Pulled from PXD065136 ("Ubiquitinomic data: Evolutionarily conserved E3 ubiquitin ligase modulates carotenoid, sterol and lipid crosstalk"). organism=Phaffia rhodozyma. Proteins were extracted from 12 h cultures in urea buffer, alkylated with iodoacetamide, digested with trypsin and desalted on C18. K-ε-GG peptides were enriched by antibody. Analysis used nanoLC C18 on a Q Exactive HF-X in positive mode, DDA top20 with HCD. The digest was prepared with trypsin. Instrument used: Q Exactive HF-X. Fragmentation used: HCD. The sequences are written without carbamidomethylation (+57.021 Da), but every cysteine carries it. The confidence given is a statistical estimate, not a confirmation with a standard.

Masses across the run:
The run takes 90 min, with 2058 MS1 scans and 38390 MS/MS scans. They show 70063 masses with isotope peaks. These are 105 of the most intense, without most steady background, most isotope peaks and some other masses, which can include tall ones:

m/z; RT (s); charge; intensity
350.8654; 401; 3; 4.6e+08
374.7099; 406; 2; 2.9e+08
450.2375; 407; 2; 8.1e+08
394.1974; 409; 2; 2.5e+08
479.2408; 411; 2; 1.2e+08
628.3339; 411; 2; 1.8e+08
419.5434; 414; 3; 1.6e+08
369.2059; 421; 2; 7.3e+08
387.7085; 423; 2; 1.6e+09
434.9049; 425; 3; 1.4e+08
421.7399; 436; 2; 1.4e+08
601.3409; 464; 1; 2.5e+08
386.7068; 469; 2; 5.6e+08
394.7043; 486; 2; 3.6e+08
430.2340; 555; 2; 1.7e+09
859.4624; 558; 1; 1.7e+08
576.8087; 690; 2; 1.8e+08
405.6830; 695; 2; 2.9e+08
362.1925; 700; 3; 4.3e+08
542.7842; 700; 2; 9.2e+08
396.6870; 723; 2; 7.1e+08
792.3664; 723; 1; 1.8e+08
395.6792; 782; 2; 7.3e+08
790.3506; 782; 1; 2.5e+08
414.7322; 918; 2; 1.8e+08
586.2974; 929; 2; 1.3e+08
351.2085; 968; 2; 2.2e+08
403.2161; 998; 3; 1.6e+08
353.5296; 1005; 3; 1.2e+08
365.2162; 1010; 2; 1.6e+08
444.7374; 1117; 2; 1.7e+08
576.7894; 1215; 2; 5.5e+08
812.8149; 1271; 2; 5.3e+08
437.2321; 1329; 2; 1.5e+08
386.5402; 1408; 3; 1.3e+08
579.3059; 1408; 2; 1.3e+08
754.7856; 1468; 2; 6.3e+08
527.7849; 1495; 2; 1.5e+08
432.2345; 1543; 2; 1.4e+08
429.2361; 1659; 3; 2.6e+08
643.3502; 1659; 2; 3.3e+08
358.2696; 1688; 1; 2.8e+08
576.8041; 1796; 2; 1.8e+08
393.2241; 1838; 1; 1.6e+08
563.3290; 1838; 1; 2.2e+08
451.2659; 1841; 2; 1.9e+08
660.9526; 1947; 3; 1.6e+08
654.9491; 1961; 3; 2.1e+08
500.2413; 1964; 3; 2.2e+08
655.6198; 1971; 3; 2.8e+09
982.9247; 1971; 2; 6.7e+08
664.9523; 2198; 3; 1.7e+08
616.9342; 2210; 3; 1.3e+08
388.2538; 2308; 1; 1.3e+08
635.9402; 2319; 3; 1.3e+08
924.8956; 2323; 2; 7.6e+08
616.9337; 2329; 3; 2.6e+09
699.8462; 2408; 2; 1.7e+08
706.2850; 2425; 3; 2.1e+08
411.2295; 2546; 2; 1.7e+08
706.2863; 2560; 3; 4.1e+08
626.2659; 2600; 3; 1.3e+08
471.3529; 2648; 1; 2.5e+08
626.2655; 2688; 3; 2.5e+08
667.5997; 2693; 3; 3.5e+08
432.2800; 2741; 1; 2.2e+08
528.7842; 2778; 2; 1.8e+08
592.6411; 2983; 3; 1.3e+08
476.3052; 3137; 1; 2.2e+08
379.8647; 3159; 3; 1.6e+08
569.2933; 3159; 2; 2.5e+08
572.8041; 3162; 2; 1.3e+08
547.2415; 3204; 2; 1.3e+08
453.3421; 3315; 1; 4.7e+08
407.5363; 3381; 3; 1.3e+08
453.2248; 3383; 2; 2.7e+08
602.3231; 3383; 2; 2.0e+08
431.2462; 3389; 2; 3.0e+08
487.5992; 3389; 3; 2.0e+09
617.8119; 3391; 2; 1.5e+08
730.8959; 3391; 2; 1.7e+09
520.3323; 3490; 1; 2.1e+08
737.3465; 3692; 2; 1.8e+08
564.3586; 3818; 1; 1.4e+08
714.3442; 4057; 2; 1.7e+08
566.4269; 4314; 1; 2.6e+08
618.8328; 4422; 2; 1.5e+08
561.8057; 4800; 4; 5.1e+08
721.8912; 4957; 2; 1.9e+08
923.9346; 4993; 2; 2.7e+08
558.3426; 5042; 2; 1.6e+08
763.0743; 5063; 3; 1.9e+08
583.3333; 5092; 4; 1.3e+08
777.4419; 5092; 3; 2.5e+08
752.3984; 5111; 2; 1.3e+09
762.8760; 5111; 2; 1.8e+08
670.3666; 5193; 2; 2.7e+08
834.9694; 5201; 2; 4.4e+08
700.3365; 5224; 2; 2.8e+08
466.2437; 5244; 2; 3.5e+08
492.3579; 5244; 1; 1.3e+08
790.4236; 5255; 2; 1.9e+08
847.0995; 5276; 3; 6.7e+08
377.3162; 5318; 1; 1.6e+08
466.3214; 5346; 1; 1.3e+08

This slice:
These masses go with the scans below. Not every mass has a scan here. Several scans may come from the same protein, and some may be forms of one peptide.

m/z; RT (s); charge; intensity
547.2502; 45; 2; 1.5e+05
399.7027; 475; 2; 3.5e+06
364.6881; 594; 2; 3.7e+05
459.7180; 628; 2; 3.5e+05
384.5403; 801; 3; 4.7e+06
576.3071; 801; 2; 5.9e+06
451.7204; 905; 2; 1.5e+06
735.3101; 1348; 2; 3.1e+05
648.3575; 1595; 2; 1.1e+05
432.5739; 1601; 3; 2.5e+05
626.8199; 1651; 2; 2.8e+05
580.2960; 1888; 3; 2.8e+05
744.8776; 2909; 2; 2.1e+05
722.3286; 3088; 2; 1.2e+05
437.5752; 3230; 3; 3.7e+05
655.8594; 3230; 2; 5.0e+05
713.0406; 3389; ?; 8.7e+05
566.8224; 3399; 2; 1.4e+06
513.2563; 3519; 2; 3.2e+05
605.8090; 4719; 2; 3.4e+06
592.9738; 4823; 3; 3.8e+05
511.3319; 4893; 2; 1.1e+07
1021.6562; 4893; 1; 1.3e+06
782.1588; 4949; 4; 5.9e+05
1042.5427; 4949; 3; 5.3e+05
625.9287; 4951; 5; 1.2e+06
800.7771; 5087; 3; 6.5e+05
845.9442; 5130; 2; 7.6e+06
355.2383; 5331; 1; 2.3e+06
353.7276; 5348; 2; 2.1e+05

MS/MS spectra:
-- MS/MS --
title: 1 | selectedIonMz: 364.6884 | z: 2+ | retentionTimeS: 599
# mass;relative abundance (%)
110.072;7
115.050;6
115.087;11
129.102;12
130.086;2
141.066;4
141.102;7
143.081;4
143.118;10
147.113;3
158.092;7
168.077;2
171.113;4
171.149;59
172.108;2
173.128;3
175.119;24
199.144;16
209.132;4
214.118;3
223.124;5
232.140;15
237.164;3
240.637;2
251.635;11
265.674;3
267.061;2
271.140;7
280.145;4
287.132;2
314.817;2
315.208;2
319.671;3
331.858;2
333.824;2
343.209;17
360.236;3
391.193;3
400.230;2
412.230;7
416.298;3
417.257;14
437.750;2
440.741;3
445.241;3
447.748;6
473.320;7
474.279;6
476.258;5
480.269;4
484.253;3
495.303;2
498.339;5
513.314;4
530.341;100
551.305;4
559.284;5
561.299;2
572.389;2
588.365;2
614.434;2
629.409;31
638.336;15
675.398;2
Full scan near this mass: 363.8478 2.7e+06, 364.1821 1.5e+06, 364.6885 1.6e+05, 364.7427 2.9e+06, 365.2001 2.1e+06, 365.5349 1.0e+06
Top hit: unidentified

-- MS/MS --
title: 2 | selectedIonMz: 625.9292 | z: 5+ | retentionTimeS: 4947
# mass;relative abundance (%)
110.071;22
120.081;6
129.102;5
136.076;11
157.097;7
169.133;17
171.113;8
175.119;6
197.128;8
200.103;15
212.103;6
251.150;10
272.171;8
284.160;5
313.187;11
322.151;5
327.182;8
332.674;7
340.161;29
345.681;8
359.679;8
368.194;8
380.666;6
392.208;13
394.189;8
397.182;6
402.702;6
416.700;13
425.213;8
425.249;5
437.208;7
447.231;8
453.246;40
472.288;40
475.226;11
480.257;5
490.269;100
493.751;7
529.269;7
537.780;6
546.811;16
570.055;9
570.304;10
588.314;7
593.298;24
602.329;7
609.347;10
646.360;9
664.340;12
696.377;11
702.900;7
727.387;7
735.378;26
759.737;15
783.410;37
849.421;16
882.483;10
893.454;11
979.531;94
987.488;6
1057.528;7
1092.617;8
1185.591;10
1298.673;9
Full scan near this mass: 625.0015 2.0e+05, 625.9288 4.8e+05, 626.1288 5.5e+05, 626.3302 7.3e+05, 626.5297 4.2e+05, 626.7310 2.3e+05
Top hit: TTHLPNANPTSSYHSLLAQLPVSSHPSLR
Confidence: 99%
Also possible: none close
Source protein: Cytoplasmic tRNA 2-thiolation protein 2 (NCS2, A0A0F7SFG4, Phaffia rhodozyma)
Matched peaks:
- 110.071: imm(H)
- 136.076: imm(Y)
- 169.133: int PV-28
- 175.119: y1
- 197.128: int PV
- 200.103: int AQ
- 212.103: int PN
- 251.150: int HL
- 284.160: int PVS
- 313.187: int LAQ
- 322.151: b3-18
- 327.182: y9(3+)
- 332.674: b6(2+)
- 340.161: b3
- 359.679: b7-17(2+)
- 368.194: b7(2+)
- 392.208: y7(2+)
- 397.182: int PNAN
- 416.700: b8-17(2+)
- 425.213: b8(2+)
- 425.249: a4
- 453.246: b4
- 472.288: y4
- 490.269: y9(2+)
- 546.811: y10(2+)
- 602.329: y11-17(2+)
- 609.347: y5
- 646.360: y12(2+)
- 664.340: b6
- 696.377: y6
- 702.900: y13(2+)
- 727.387: y20(3+)
- 735.378: b7
- 759.737: y21(3+)
- 783.410: y7
- 849.421: b8
- 882.483: y8
- 979.531: y9
- 1092.617: y10

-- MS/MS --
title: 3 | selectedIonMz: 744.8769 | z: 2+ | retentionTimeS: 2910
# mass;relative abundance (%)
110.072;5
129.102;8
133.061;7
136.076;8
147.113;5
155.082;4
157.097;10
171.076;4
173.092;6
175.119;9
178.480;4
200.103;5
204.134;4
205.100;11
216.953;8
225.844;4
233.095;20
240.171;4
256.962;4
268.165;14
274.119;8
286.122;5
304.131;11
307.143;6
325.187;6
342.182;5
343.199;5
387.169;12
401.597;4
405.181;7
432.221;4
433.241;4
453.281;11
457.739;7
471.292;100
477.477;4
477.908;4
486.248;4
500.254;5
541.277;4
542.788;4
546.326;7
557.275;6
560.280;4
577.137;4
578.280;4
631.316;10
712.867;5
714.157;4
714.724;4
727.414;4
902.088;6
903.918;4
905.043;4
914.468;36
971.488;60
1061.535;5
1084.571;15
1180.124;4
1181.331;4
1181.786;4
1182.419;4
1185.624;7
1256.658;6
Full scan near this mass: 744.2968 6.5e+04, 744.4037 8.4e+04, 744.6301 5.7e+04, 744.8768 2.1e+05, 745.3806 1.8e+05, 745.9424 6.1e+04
Top hit: TMATLGPSVAQQER
Confidence: 99%
Also possible: none close
Source protein: Serine/threonine-protein kinase (A0A0F7SFU1, Phaffia rhodozyma)
Matched peaks:
- 155.082: int GP
- 173.092: int AT
- 175.119: y1
- 200.103: int AQ
- 205.100: a2
- 233.095: b2
- 268.165: int LGP
- 286.122: b3-18
- 304.131: b3
- 343.199: int ATLG
- 387.169: b4-18
- 405.181: b4
- 432.221: y3
- 457.739: y8(2+)
- 486.248: y9(2+)
- 500.254: b5-18
- 542.788: y10(2+)
- 557.275: b6-18
- 560.280: y4
- 631.316: y5
- 914.468: y8
- 971.488: y9
- 1084.571: y10
- 1185.624: y11
- 1256.658: y12

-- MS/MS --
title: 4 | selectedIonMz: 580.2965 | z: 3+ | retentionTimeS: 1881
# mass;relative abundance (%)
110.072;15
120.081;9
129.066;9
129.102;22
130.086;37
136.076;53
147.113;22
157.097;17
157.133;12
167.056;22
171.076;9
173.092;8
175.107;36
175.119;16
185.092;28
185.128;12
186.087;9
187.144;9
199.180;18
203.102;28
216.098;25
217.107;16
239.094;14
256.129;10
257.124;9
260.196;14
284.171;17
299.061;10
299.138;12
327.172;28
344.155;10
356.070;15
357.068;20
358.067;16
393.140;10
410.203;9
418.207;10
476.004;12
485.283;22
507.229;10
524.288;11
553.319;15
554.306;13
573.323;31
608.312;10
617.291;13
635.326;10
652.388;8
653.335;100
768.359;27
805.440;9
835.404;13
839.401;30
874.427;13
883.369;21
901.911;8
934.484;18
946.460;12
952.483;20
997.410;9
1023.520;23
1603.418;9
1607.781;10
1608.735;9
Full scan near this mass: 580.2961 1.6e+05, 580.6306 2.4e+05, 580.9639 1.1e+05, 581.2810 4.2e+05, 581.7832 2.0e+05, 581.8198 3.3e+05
Top hit: TTASQQVALADPSNAHK
Confidence: 99%
Also possible: none close
Source protein: Uncharacterized conserved protein (A0A0F7SGY8, Phaffia rhodozyma)
Matched peaks:
- 110.072: imm(H)
- 129.102: y1-18
- 130.086: y1-17
- 147.113: y1
- 157.133: int AL-28
- 173.092: int TA
- 175.107: a2
- 185.092: b2-18
- 185.128: int AL
- 186.087: int NA
- 203.102: b2
- 216.098: int SQ
- 256.129: b3-18
- 257.124: int QQ
- 284.171: y2
- 327.172: y6(2+)
- 344.155: int SQQ
- 507.229: int PSNAH
- 617.291: b6
- 635.326: y6-18
- 653.335: y6
- 768.359: y7
- 839.401: y8
- 952.483: y9
- 1023.520: y10

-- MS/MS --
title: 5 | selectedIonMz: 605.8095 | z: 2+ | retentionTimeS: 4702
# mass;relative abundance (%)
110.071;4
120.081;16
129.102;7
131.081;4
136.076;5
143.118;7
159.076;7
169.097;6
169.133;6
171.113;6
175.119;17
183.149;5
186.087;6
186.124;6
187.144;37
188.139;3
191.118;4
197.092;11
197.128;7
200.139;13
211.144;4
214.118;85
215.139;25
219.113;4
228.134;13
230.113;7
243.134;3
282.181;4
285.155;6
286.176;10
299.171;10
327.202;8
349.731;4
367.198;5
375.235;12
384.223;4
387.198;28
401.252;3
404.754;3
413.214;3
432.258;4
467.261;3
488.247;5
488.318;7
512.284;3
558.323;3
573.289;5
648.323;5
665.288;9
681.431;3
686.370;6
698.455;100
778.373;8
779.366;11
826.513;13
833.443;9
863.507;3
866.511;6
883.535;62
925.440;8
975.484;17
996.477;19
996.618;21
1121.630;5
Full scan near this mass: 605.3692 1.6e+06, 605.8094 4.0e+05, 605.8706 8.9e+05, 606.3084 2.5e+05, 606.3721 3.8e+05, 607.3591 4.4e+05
Top hit: TIAFIYDPDR
Confidence: 99%
Also possible: none close
Source protein: Lactoylglutathione lyase (A0A0F7SH76, Phaffia rhodozyma)
Matched peaks:
- 120.081: imm(F)
- 136.076: imm(Y)
- 175.119: y1
- 187.144: a2
- 197.128: b2-18
- 215.139: b2
- 286.176: b3
- 387.198: y3
- 665.288: y5
- 778.373: y6
- 925.440: y7
- 996.477: y8
Probable co-eluting peptide: VNIGQPIISIR (2+, m/z 605.37): b2 214.118, b3 327.202, y3 375.235, b4 384.223, y4 488.318, b5 512.284, y6 698.455, y7 826.513, y8 883.535, y9 996.618

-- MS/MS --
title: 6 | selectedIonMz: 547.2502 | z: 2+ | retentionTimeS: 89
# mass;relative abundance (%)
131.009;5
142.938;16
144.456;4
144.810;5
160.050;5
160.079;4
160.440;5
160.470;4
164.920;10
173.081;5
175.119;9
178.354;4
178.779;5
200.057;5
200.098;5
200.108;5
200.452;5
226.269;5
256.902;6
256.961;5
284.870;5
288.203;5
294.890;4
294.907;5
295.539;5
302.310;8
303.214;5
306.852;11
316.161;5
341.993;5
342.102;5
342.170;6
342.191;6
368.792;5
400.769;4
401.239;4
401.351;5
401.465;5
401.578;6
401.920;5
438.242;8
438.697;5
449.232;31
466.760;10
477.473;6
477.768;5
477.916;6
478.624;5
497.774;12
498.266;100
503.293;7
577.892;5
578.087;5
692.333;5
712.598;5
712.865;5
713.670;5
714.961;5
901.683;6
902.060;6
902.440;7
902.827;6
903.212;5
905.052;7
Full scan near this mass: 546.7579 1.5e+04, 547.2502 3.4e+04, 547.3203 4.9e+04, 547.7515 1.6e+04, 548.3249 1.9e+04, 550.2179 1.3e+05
Top hit: unknown

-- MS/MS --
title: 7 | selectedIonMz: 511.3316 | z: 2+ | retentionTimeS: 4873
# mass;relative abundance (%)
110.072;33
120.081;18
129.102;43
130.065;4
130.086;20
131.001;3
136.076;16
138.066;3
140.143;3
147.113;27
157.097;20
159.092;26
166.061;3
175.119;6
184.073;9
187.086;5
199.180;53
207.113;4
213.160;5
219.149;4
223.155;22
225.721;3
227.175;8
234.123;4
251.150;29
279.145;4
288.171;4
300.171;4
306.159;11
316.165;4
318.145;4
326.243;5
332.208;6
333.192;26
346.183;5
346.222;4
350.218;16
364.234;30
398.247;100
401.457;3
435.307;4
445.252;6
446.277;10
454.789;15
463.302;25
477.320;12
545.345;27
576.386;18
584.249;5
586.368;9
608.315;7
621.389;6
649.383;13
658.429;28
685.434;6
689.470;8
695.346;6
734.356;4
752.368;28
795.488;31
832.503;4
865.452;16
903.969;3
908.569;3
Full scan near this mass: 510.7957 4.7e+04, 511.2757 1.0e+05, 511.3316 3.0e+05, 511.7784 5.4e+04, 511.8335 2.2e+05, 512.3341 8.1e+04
Top hit: IIHIVLWK
Confidence: 99%
Also possible: none close
Source protein: Stress responsive alpha-beta barrel (A0A0F7SEJ0, Phaffia rhodozyma)
Matched peaks:
- 110.072: imm(H)
- 129.102: y1-18
- 130.086: y1-17
- 147.113: y1
- 159.092: imm(W)
- 199.180: a2
- 213.160: int IV
- 223.155: int IH-28
- 227.175: b2
- 251.150: int IH
- 300.171: int LW
- 316.165: y2-17
- 326.243: int IVL
- 333.192: y2
- 346.222: b3-18
- 350.218: int HIV
- 364.234: b3
- 398.247: y6(2+)
- 446.277: y3
- 454.789: y7(2+)
- 463.302: int IHIV
- 477.320: b4
- 545.345: y4
- 576.386: b5
- 658.429: y5
- 689.470: b6
- 795.488: y6
- 908.569: y7

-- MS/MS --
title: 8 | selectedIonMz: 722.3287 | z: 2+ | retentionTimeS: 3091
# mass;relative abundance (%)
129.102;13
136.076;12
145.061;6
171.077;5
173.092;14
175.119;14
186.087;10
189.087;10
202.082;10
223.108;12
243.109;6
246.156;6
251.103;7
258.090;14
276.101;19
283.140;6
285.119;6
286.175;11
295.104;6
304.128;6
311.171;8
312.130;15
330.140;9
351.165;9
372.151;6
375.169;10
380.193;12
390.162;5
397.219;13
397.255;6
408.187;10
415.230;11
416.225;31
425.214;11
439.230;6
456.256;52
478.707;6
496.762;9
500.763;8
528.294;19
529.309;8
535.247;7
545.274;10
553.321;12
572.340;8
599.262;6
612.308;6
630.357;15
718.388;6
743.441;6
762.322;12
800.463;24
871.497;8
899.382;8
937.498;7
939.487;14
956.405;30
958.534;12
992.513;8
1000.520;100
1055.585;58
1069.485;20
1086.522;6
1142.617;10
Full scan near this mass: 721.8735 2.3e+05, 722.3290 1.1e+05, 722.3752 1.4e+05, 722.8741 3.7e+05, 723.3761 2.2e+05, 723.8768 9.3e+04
Top hit: GSMVLGHYTYCR
Confidence: 99%
Also possible: none close
Source protein: Cytoplasmic tRNA 2-thiolation protein 2 (NCS2, A0A0F7SFG4, Phaffia rhodozyma)
Matched peaks:
- 136.076: imm(Y)
- 145.061: b2
- 175.119: y1
- 258.090: b3-18
- 276.101: b3
- 375.169: b4
- 478.707: y7(2+)
- 535.247: y8(2+)
- 545.274: b6
- 599.262: y4
- 762.322: y5
- 899.382: y6
- 956.405: y7
- 1069.485: y8
Probable co-eluting peptide: TSNSPSAGLTLPSGR (2+, m/z 722.87): b2 189.087, b4 390.162, y4 416.225, y5 529.309, y6 630.357, y7 743.441, y8 800.463, y9 871.497, y10 958.534, y11 1055.585, y12 1142.617

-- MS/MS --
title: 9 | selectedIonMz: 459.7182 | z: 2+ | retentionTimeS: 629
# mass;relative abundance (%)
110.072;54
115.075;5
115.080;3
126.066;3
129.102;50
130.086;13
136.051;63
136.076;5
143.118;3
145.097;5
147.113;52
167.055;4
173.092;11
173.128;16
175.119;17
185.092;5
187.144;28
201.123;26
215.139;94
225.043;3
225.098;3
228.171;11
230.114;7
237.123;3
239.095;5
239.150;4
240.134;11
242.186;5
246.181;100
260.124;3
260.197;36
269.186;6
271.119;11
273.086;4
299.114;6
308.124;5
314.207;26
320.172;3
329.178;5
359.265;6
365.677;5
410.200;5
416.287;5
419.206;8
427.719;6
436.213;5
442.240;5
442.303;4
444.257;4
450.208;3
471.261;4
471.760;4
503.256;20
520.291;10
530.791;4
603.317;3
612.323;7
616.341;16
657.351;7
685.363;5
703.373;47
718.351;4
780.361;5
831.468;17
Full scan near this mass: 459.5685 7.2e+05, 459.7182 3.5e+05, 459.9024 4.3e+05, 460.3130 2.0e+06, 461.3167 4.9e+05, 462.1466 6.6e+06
Top hit: M[+15.9949]NHTMLR
Confidence: 90%
Also possible: none close
Source protein: Lactoylglutathione lyase (A0A0F7SH76, Phaffia rhodozyma)
Matched peaks:
- 110.072: imm(H)
- 175.119: y1
- 320.172: y5-18(2+)
- 329.178: y5(2+)
- 427.719: precursor-64(2+)
- 503.256: y4-17
- 520.291: y4
- 657.351: y5

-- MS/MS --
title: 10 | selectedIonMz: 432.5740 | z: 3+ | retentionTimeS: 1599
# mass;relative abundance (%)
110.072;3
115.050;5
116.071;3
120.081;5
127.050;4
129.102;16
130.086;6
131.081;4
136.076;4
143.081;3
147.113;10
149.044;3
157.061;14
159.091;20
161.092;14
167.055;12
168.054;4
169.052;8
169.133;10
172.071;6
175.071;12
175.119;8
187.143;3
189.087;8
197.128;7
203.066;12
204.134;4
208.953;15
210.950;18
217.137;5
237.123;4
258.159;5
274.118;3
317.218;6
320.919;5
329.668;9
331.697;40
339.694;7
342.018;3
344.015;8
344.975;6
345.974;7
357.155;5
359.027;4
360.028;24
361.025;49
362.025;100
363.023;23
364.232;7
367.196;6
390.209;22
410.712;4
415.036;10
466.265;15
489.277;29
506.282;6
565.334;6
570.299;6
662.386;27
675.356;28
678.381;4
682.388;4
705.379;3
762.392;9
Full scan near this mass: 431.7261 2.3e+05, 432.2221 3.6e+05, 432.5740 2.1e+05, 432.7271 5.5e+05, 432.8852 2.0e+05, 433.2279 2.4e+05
Top hit: GNISK[+114.0429]HIDGLK
Confidence: 90%
Also possible: none close
Source protein: NADH-cytochrome b5 reductase (CBR.1, A0A0S2RS17, Phaffia rhodozyma)
Matched peaks:
- 110.072: imm(H)
- 129.102: y1-18
- 130.086: y1-17
- 147.113: y1
- 172.071: b2
- 317.218: y3
- 506.282: y8(2+)
- 682.388: y6
Probable co-eluting peptide: SDPVVGYK (2+, m/z 432.73): b2 203.066, y3 367.196, y4 466.265, y5 565.334, y6 662.386

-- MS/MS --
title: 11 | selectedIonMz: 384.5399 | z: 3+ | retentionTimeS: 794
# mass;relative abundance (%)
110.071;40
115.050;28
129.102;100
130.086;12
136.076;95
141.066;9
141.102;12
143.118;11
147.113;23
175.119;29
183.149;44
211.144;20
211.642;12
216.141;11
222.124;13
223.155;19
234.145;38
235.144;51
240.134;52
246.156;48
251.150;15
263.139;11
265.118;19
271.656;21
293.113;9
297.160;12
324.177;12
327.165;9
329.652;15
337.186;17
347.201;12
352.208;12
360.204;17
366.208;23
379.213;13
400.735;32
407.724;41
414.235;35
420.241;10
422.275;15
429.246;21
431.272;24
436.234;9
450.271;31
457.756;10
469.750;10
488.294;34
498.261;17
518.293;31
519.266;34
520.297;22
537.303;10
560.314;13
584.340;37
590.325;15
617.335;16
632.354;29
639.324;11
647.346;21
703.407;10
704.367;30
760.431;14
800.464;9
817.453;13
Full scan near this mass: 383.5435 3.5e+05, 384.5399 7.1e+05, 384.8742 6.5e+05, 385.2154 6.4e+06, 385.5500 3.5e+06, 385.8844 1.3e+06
Top hit: VYEK[+114.0429]GNISK
Confidence: 99%
Also possible: none close
Source protein: NADH-cytochrome b5 reductase (CBR.1, A0A0S2RS17, Phaffia rhodozyma)
Matched peaks:
- 129.102: y1-18
- 130.086: y1-17
- 136.076: imm(Y)
- 147.113: y1
- 234.145: y2
- 235.144: a2
- 263.139: b2
- 297.160: y7(3+)
- 436.234: y7-18(2+)
- 518.293: y5
- 760.431: y6

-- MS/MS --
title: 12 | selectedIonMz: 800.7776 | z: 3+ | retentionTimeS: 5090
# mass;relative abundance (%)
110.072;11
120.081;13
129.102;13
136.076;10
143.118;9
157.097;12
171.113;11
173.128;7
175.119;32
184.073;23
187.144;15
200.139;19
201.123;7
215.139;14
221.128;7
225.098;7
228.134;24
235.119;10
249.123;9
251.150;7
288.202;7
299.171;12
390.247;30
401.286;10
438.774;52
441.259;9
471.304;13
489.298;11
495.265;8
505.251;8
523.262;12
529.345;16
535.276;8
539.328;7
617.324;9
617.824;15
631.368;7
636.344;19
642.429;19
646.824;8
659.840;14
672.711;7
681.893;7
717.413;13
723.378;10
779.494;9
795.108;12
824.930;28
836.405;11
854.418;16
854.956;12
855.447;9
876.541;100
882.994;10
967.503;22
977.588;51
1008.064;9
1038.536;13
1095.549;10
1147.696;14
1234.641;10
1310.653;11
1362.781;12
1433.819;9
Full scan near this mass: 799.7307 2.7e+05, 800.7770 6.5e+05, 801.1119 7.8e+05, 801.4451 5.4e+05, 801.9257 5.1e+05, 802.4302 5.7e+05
Top hit: NLASHLSMIAGGTGITPHLQIIR
Confidence: 99%
Also possible: none close
Source protein: NADH-cytochrome b5 reductase (CBR.1, A0A0S2RS17, Phaffia rhodozyma)
Matched peaks:
- 110.072: imm(H)
- 143.118: int GI-28
- 171.113: int GI
- 173.128: int LS-28
- 175.119: y1
- 187.144: int IT-28
- 200.139: a2
- 201.123: int LS
- 215.139: int IT
- 225.098: int SH
- 228.134: b2
- 235.119: int PH
- 251.150: int HL
- 288.202: y2
- 299.171: b3
- 390.247: y6(2+)
- 401.286: y3
- 438.774: y7(2+)
- 489.298: y8(2+)
- 495.265: a5
- 505.251: b5-18
- 523.262: b5
- 529.345: y4
- 636.344: b6
- 642.429: y5
- 646.824: b14-18(2+)
- 681.893: y13(2+)
- 717.413: y14(2+)
- 723.378: b7
- 779.494: y6
- 795.108: precursor-17(3+)
- 836.405: b8-18
- 854.418: b8
- 876.541: y7
- 882.994: y17(2+)
- 967.503: b9
- 977.588: y8
- 1008.064: y19(2+)
- 1038.536: b10
- 1147.696: y10
- 1310.653: b14
- 1362.781: y13
- 1433.819: y14

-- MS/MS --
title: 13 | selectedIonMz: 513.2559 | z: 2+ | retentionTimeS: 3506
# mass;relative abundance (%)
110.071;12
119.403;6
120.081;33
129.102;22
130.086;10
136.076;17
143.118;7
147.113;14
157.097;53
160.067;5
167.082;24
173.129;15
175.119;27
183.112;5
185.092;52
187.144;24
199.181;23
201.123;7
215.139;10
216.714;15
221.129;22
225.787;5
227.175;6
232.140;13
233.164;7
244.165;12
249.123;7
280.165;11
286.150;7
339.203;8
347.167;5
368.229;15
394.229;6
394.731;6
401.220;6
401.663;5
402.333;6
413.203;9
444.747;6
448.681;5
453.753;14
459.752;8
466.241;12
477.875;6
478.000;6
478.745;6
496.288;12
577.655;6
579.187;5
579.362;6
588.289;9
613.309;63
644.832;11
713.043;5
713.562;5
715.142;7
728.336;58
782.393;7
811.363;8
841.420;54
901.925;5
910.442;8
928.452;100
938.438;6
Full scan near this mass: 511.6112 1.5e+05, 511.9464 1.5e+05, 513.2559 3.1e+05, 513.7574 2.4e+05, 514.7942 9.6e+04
Top hit: PSLDFYQR
Confidence: 99%
Also possible: none close
Source protein: Lactoylglutathione lyase (A0A0F7SH76, Phaffia rhodozyma)
Matched peaks:
- 120.081: imm(F)
- 136.076: imm(Y)
- 157.097: a2
- 167.082: b2-18
- 173.129: int SL-28
- 175.119: y1
- 183.112: int SL-18
- 185.092: b2
- 201.123: int SL
- 280.165: b3-18
- 286.150: y2-17
- 413.203: b4
- 466.241: y3
- 613.309: y4
- 728.336: y5
- 841.420: y6
- 910.442: y7-18
- 928.452: y7

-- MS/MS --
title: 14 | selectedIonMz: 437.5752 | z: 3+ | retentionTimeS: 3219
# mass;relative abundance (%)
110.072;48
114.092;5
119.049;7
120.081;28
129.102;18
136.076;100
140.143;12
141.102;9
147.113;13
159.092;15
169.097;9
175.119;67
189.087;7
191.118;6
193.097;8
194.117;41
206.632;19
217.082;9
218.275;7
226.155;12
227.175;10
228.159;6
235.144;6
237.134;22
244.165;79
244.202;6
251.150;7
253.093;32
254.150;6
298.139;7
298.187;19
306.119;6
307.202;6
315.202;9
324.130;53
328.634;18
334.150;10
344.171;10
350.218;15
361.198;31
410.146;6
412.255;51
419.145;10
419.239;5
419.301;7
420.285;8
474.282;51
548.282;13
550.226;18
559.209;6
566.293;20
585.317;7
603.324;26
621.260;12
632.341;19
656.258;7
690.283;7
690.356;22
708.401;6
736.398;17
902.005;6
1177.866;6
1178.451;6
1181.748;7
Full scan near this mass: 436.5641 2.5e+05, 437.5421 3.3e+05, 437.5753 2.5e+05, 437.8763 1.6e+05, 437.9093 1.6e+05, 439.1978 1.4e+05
Top hit: VHLSELGYPAPK
Confidence: 99%
Also possible: none close
Source protein: NADH-cytochrome b5 reductase (CBR.1, A0A0S2RS17, Phaffia rhodozyma)
Matched peaks:
- 110.072: imm(H)
- 129.102: y1-18
- 136.076: imm(Y)
- 147.113: y1
- 206.632: y4(2+)
- 226.155: y2-18
- 237.134: b2
- 244.165: y2
- 315.202: y3
- 350.218: b3
- 412.255: y4
- 419.239: b4-18
- 548.282: b5-18
- 566.293: b5
- 632.341: y6
- 708.401: a7
- 736.398: b7

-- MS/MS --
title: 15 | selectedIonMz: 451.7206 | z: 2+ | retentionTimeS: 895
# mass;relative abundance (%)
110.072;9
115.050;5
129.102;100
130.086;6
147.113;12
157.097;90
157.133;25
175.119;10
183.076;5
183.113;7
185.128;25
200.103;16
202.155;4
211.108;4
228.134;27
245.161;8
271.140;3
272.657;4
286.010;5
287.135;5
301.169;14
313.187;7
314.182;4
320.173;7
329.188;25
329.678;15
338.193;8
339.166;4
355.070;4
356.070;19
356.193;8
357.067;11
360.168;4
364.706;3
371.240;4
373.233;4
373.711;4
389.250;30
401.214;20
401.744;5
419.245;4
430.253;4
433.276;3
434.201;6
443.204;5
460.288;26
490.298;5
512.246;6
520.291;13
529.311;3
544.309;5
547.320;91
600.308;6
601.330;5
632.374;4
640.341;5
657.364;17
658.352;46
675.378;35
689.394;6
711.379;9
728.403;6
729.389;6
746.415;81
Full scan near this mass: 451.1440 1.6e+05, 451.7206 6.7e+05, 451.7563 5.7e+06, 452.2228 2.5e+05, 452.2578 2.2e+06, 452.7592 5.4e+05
Top hit: MNHTMLR
Confidence: 85%
Also possible: something unlisted (prob. 15%)
Source protein: Lactoylglutathione lyase (A0A0F7SH76, Phaffia rhodozyma)
Matched peaks:
- 110.072: imm(H)
- 175.119: y1
- 320.173: y5-18(2+)
- 419.245: y3
- 443.204: precursor-17(2+)
- 520.291: y4

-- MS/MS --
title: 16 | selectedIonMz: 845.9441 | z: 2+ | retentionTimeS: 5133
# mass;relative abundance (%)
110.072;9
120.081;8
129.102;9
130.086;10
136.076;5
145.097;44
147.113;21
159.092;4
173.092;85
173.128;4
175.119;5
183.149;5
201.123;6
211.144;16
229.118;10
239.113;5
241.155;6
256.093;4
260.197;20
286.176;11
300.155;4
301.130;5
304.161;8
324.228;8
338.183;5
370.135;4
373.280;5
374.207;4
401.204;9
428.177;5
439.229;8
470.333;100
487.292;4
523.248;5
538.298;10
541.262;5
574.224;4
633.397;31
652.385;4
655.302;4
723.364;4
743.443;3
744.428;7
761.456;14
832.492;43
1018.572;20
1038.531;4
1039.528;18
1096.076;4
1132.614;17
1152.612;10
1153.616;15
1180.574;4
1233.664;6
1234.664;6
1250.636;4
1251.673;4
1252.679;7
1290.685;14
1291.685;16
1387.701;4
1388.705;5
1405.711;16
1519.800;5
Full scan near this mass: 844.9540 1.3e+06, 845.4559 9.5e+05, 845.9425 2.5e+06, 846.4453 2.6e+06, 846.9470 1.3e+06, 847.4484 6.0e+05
Top hit: TALDGTNWAQYPLIK
Confidence: 99%
Also possible: none close
Source protein: NADH-cytochrome b5 reductase (CBR.1, A0A0S2RS17, Phaffia rhodozyma)
Matched peaks:
- 129.102: y1-18
- 130.086: y1-17
- 136.076: imm(Y)
- 145.097: a2
- 147.113: y1
- 159.092: imm(W)
- 173.092: b2
- 183.149: int PL-28
- 201.123: int LD-28
- 211.144: int PL
- 229.118: int LD
- 260.197: y2
- 286.176: b3
- 300.155: int ALD
- 301.130: int NW
- 324.228: int PLI
- 373.280: y3
- 374.207: int YPL
- 401.204: b4
- 470.333: y4
- 487.292: int YPLI
- 541.262: b6-18
- 633.397: y5
- 655.302: b7-18
- 744.428: y6-17
- 761.456: y6
- 832.492: y7
- 1018.572: y8
- 1132.614: y9
- 1233.664: y10
- 1234.664: y10 13C
- 1290.685: y11
- 1291.685: y11 13C
- 1387.701: y12-18
- 1388.705: y12-18 13C
- 1405.711: y12

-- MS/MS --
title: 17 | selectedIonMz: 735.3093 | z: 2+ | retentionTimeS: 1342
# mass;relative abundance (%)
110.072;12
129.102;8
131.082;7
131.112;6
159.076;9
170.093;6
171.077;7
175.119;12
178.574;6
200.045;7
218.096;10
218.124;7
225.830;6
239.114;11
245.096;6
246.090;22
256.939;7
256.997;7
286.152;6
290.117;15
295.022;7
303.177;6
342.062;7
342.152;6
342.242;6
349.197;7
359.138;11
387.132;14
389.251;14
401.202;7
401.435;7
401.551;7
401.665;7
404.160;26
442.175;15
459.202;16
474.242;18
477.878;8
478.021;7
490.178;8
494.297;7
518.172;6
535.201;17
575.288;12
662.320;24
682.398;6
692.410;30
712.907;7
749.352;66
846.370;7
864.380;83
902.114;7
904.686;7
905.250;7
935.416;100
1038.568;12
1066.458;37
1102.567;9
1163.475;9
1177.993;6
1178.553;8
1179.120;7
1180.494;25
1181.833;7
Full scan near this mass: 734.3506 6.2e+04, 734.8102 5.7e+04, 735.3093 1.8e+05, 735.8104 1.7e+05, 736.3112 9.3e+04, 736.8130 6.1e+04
Top hit: TGMNMADSSTGNQR
Confidence: 99%
Also possible: none close
Source protein: Pleckstrin homology-like domain (A0A0F7SQN6, Phaffia rhodozyma)
Matched peaks:
- 131.082: a2
- 159.076: b2
- 175.119: y1
- 218.096: int MN-28
- 246.090: int MN
- 286.152: y2-17
- 290.117: b3
- 303.177: y2
- 387.132: b4-17
- 404.160: b4
- 459.202: y9-18(2+)
- 474.242: y4
- 518.172: b5-17
- 535.201: b5
- 575.288: y5
- 662.320: y6
- 749.352: y7
- 846.370: y8-18
- 864.380: y8
- 935.416: y9
- 1066.458: y10
- 1163.475: y11-17
- 1180.494: y11

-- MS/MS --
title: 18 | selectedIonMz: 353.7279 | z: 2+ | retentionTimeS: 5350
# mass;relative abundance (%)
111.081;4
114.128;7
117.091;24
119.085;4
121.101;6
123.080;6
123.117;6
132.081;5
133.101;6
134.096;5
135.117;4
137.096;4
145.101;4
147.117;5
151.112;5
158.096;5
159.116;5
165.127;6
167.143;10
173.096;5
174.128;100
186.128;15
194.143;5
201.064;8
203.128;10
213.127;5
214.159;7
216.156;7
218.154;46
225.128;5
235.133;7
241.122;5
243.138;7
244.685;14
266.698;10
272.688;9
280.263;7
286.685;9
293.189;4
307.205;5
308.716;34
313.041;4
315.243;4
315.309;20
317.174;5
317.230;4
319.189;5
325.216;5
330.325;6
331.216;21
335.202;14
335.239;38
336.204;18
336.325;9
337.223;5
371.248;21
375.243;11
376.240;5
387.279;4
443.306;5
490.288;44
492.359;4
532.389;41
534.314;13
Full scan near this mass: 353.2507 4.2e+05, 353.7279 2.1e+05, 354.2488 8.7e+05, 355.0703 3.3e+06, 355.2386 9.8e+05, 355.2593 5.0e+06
Top hit: none found

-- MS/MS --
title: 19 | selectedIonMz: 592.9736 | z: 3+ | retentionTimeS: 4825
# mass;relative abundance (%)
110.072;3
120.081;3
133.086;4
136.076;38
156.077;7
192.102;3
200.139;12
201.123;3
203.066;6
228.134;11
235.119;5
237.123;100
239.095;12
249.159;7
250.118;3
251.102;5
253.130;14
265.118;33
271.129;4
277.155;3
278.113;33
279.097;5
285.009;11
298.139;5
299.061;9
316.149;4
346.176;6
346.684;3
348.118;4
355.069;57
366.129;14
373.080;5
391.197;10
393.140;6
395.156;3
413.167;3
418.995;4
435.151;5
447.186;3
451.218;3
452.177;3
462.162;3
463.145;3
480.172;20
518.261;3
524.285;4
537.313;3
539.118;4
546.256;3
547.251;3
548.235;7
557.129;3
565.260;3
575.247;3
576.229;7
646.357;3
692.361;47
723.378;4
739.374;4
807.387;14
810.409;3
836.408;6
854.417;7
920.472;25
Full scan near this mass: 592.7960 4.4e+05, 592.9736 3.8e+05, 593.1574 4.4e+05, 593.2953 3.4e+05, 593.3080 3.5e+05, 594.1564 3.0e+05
Against scan 12, the neutral mass is about 623.41 Da lighter. The peaks in common include scan 12's b2, b7 and b8. Moved by the same mass: that scan's y6 to 156.077 (y1 here), y7 to 253.130 (y2 here), y10 to 524.285 (y5 here), y13 to 739.374 (y8 here), y14 to 810.409 (y9 here).
Top hit: NLASHLSMIAGGTGITPH
Confidence: 90%
Also possible: none close
Source protein: NADH-cytochrome b5 reductase (CBR.1, A0A0S2RS17, Phaffia rhodozyma)
Matched peaks:
- 110.072: imm(H)
- 156.077: y1
- 200.139: a2
- 228.134: b2
- 235.119: y2-18
- 253.130: y2
- 524.285: y5
- 723.378: b7
- 739.374: y8
- 810.409: y9
- 836.408: b8-18
- 854.417: b8

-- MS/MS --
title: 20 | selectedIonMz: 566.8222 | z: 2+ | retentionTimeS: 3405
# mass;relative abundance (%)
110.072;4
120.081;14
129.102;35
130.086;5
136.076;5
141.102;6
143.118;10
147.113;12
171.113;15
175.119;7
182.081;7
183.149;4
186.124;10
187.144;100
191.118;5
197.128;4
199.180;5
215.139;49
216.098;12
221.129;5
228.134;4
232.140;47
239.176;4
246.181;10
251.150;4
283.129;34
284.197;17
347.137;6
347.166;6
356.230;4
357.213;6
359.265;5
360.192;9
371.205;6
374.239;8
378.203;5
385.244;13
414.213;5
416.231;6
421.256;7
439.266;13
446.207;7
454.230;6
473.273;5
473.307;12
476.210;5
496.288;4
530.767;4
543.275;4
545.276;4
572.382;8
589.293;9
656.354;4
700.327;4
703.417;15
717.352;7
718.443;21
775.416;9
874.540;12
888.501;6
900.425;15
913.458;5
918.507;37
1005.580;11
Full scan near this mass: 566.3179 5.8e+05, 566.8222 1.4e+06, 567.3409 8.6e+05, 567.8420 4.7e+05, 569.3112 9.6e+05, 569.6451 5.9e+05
Top hit: TISQMVVQVK
Confidence: 99%
Also possible: none close
Source protein: Uncharacterized conserved protein (A0A0F7SGY8, Phaffia rhodozyma)
Matched peaks:
- 129.102: y1-18
- 130.086: y1-17
- 147.113: y1
- 187.144: a2
- 197.128: b2-18
- 215.139: b2
- 246.181: y2
- 347.137: int SQM
- 356.230: y3-18
- 357.213: y3-17
- 374.239: y3
- 446.207: int SQMV
- 473.307: y4
- 572.382: y5
- 703.417: y6
- 918.507: y8
Probable co-eluting peptide: KMGVPYVIVK (2+, m/z 567.34): y3 359.265, b4 416.231, b7 775.416, y8 874.540, b8 888.501, y9 1005.580

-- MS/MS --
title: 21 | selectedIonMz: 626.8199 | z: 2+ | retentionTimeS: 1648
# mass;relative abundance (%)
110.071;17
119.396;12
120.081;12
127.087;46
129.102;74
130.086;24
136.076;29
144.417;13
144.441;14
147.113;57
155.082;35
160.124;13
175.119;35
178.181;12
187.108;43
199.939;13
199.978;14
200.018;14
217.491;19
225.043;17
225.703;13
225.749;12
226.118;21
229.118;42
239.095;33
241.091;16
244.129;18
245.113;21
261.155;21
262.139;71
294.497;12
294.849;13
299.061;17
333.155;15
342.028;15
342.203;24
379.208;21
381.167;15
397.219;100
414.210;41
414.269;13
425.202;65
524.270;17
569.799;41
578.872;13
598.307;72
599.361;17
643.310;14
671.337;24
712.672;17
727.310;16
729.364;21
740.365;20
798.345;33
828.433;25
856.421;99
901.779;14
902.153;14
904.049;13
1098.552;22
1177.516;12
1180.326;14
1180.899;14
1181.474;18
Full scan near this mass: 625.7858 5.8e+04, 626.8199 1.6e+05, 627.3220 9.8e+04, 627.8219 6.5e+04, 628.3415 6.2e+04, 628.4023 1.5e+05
Top hit: GPK[+114.0429]GQFVYDK
Confidence: 99%
Also possible: none close
Source protein: NADH-cytochrome b5 reductase (CBR.1, A0A0S2RS17, Phaffia rhodozyma)
Matched peaks:
- 120.081: imm(F)
- 127.087: a2
- 129.102: y1-18
- 130.086: y1-17
- 136.076: imm(Y)
- 147.113: y1
- 155.082: b2
- 244.129: y2-18
- 245.113: y2-17
- 262.139: y2
- 333.155: int GQF
- 379.208: b3-18
- 397.219: b3
- 425.202: y3
- 524.270: y4
- 598.307: y9(2+)
- 671.337: y5
- 729.364: b6
- 828.433: b7
- 856.421: y7
- 1098.552: y8

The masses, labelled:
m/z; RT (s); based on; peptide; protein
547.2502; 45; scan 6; unlabelled; -
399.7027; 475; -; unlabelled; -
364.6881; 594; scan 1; unlabelled; -
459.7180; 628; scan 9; M[+15.9949]NHTMLR; Lactoylglutathione lyase (A0A0F7SH76)
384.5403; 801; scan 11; VYEK[+114.0429]GNISK; CBR.1
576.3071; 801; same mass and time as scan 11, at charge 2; VYEK[+114.0429]GNISK; CBR.1
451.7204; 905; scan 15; MNHTMLR; Lactoylglutathione lyase (A0A0F7SH76)
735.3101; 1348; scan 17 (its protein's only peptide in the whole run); TGMNMADSSTGNQR; Pleckstrin homology-like domain (A0A0F7SQN6) (rests on one peptide)
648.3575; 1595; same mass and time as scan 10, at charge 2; GNISK[+114.0429]HIDGLK; CBR.1
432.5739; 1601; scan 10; GNISK[+114.0429]HIDGLK; CBR.1
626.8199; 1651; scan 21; GPK[+114.0429]GQFVYDK; CBR.1
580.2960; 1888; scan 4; TTASQQVALADPSNAHK; Uncharacterized conserved protein (A0A0F7SGY8)
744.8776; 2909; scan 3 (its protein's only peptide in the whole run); TMATLGPSVAQQER; Serine/threonine-protein kinase (A0A0F7SFU1) (rests on one peptide)
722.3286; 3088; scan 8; GSMVLGHYTYCR; NCS2
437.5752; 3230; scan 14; VHLSELGYPAPK; CBR.1
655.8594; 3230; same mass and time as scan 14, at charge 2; VHLSELGYPAPK; CBR.1
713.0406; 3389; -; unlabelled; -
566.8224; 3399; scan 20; TISQMVVQVK; Uncharacterized conserved protein (A0A0F7SGY8)
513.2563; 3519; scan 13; PSLDFYQR; Lactoylglutathione lyase (A0A0F7SH76)
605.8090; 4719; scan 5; TIAFIYDPDR; Lactoylglutathione lyase (A0A0F7SH76)
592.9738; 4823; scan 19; NLASHLSMIAGGTGITPH; CBR.1
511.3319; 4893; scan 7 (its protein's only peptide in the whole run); IIHIVLWK; Stress responsive alpha-beta barrel (A0A0F7SEJ0) (rests on one peptide)
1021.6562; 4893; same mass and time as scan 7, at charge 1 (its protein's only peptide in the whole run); IIHIVLWK; Stress responsive alpha-beta barrel (A0A0F7SEJ0) (rests on one peptide)
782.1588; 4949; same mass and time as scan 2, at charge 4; TTHLPNANPTSSYHSLLAQLPVSSHPSLR; NCS2
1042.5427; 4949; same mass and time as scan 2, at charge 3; TTHLPNANPTSSYHSLLAQLPVSSHPSLR; NCS2
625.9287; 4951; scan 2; TTHLPNANPTSSYHSLLAQLPVSSHPSLR; NCS2
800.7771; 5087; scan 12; NLASHLSMIAGGTGITPHLQIIR; CBR.1
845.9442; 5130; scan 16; TALDGTNWAQYPLIK; CBR.1
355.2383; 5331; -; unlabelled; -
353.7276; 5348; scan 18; unlabelled; -

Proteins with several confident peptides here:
- Scans 2 and 8: 2 peptides of Cytoplasmic tRNA 2-thiolation protein 2 (NCS2, A0A0F7SFG4, Phaffia rhodozyma). These scans cover residues 40-51 and 194-222 of its 545 residues.
- Scans 4 and 20: 2 peptides of Uncharacterized conserved protein (A0A0F7SGY8, Phaffia rhodozyma). These scans cover residues 889-898 and 1257-1273 of its 2068 residues.
- Scans 5, 9, 13 and 15: 3 peptides of Lactoylglutathione lyase (A0A0F7SH76, Phaffia rhodozyma). These scans cover residues 14-20, 26-33 and 140-149 of its 162 residues.
- Scans 10, 11, 12, 14, 16, 19 and 21: 7 peptides of NADH-cytochrome b5 reductase (CBR.1, A0A0S2RS17, Phaffia rhodozyma). These scans cover residues 39-53, 116-130, 139-171 and 266-277 of its 289 residues.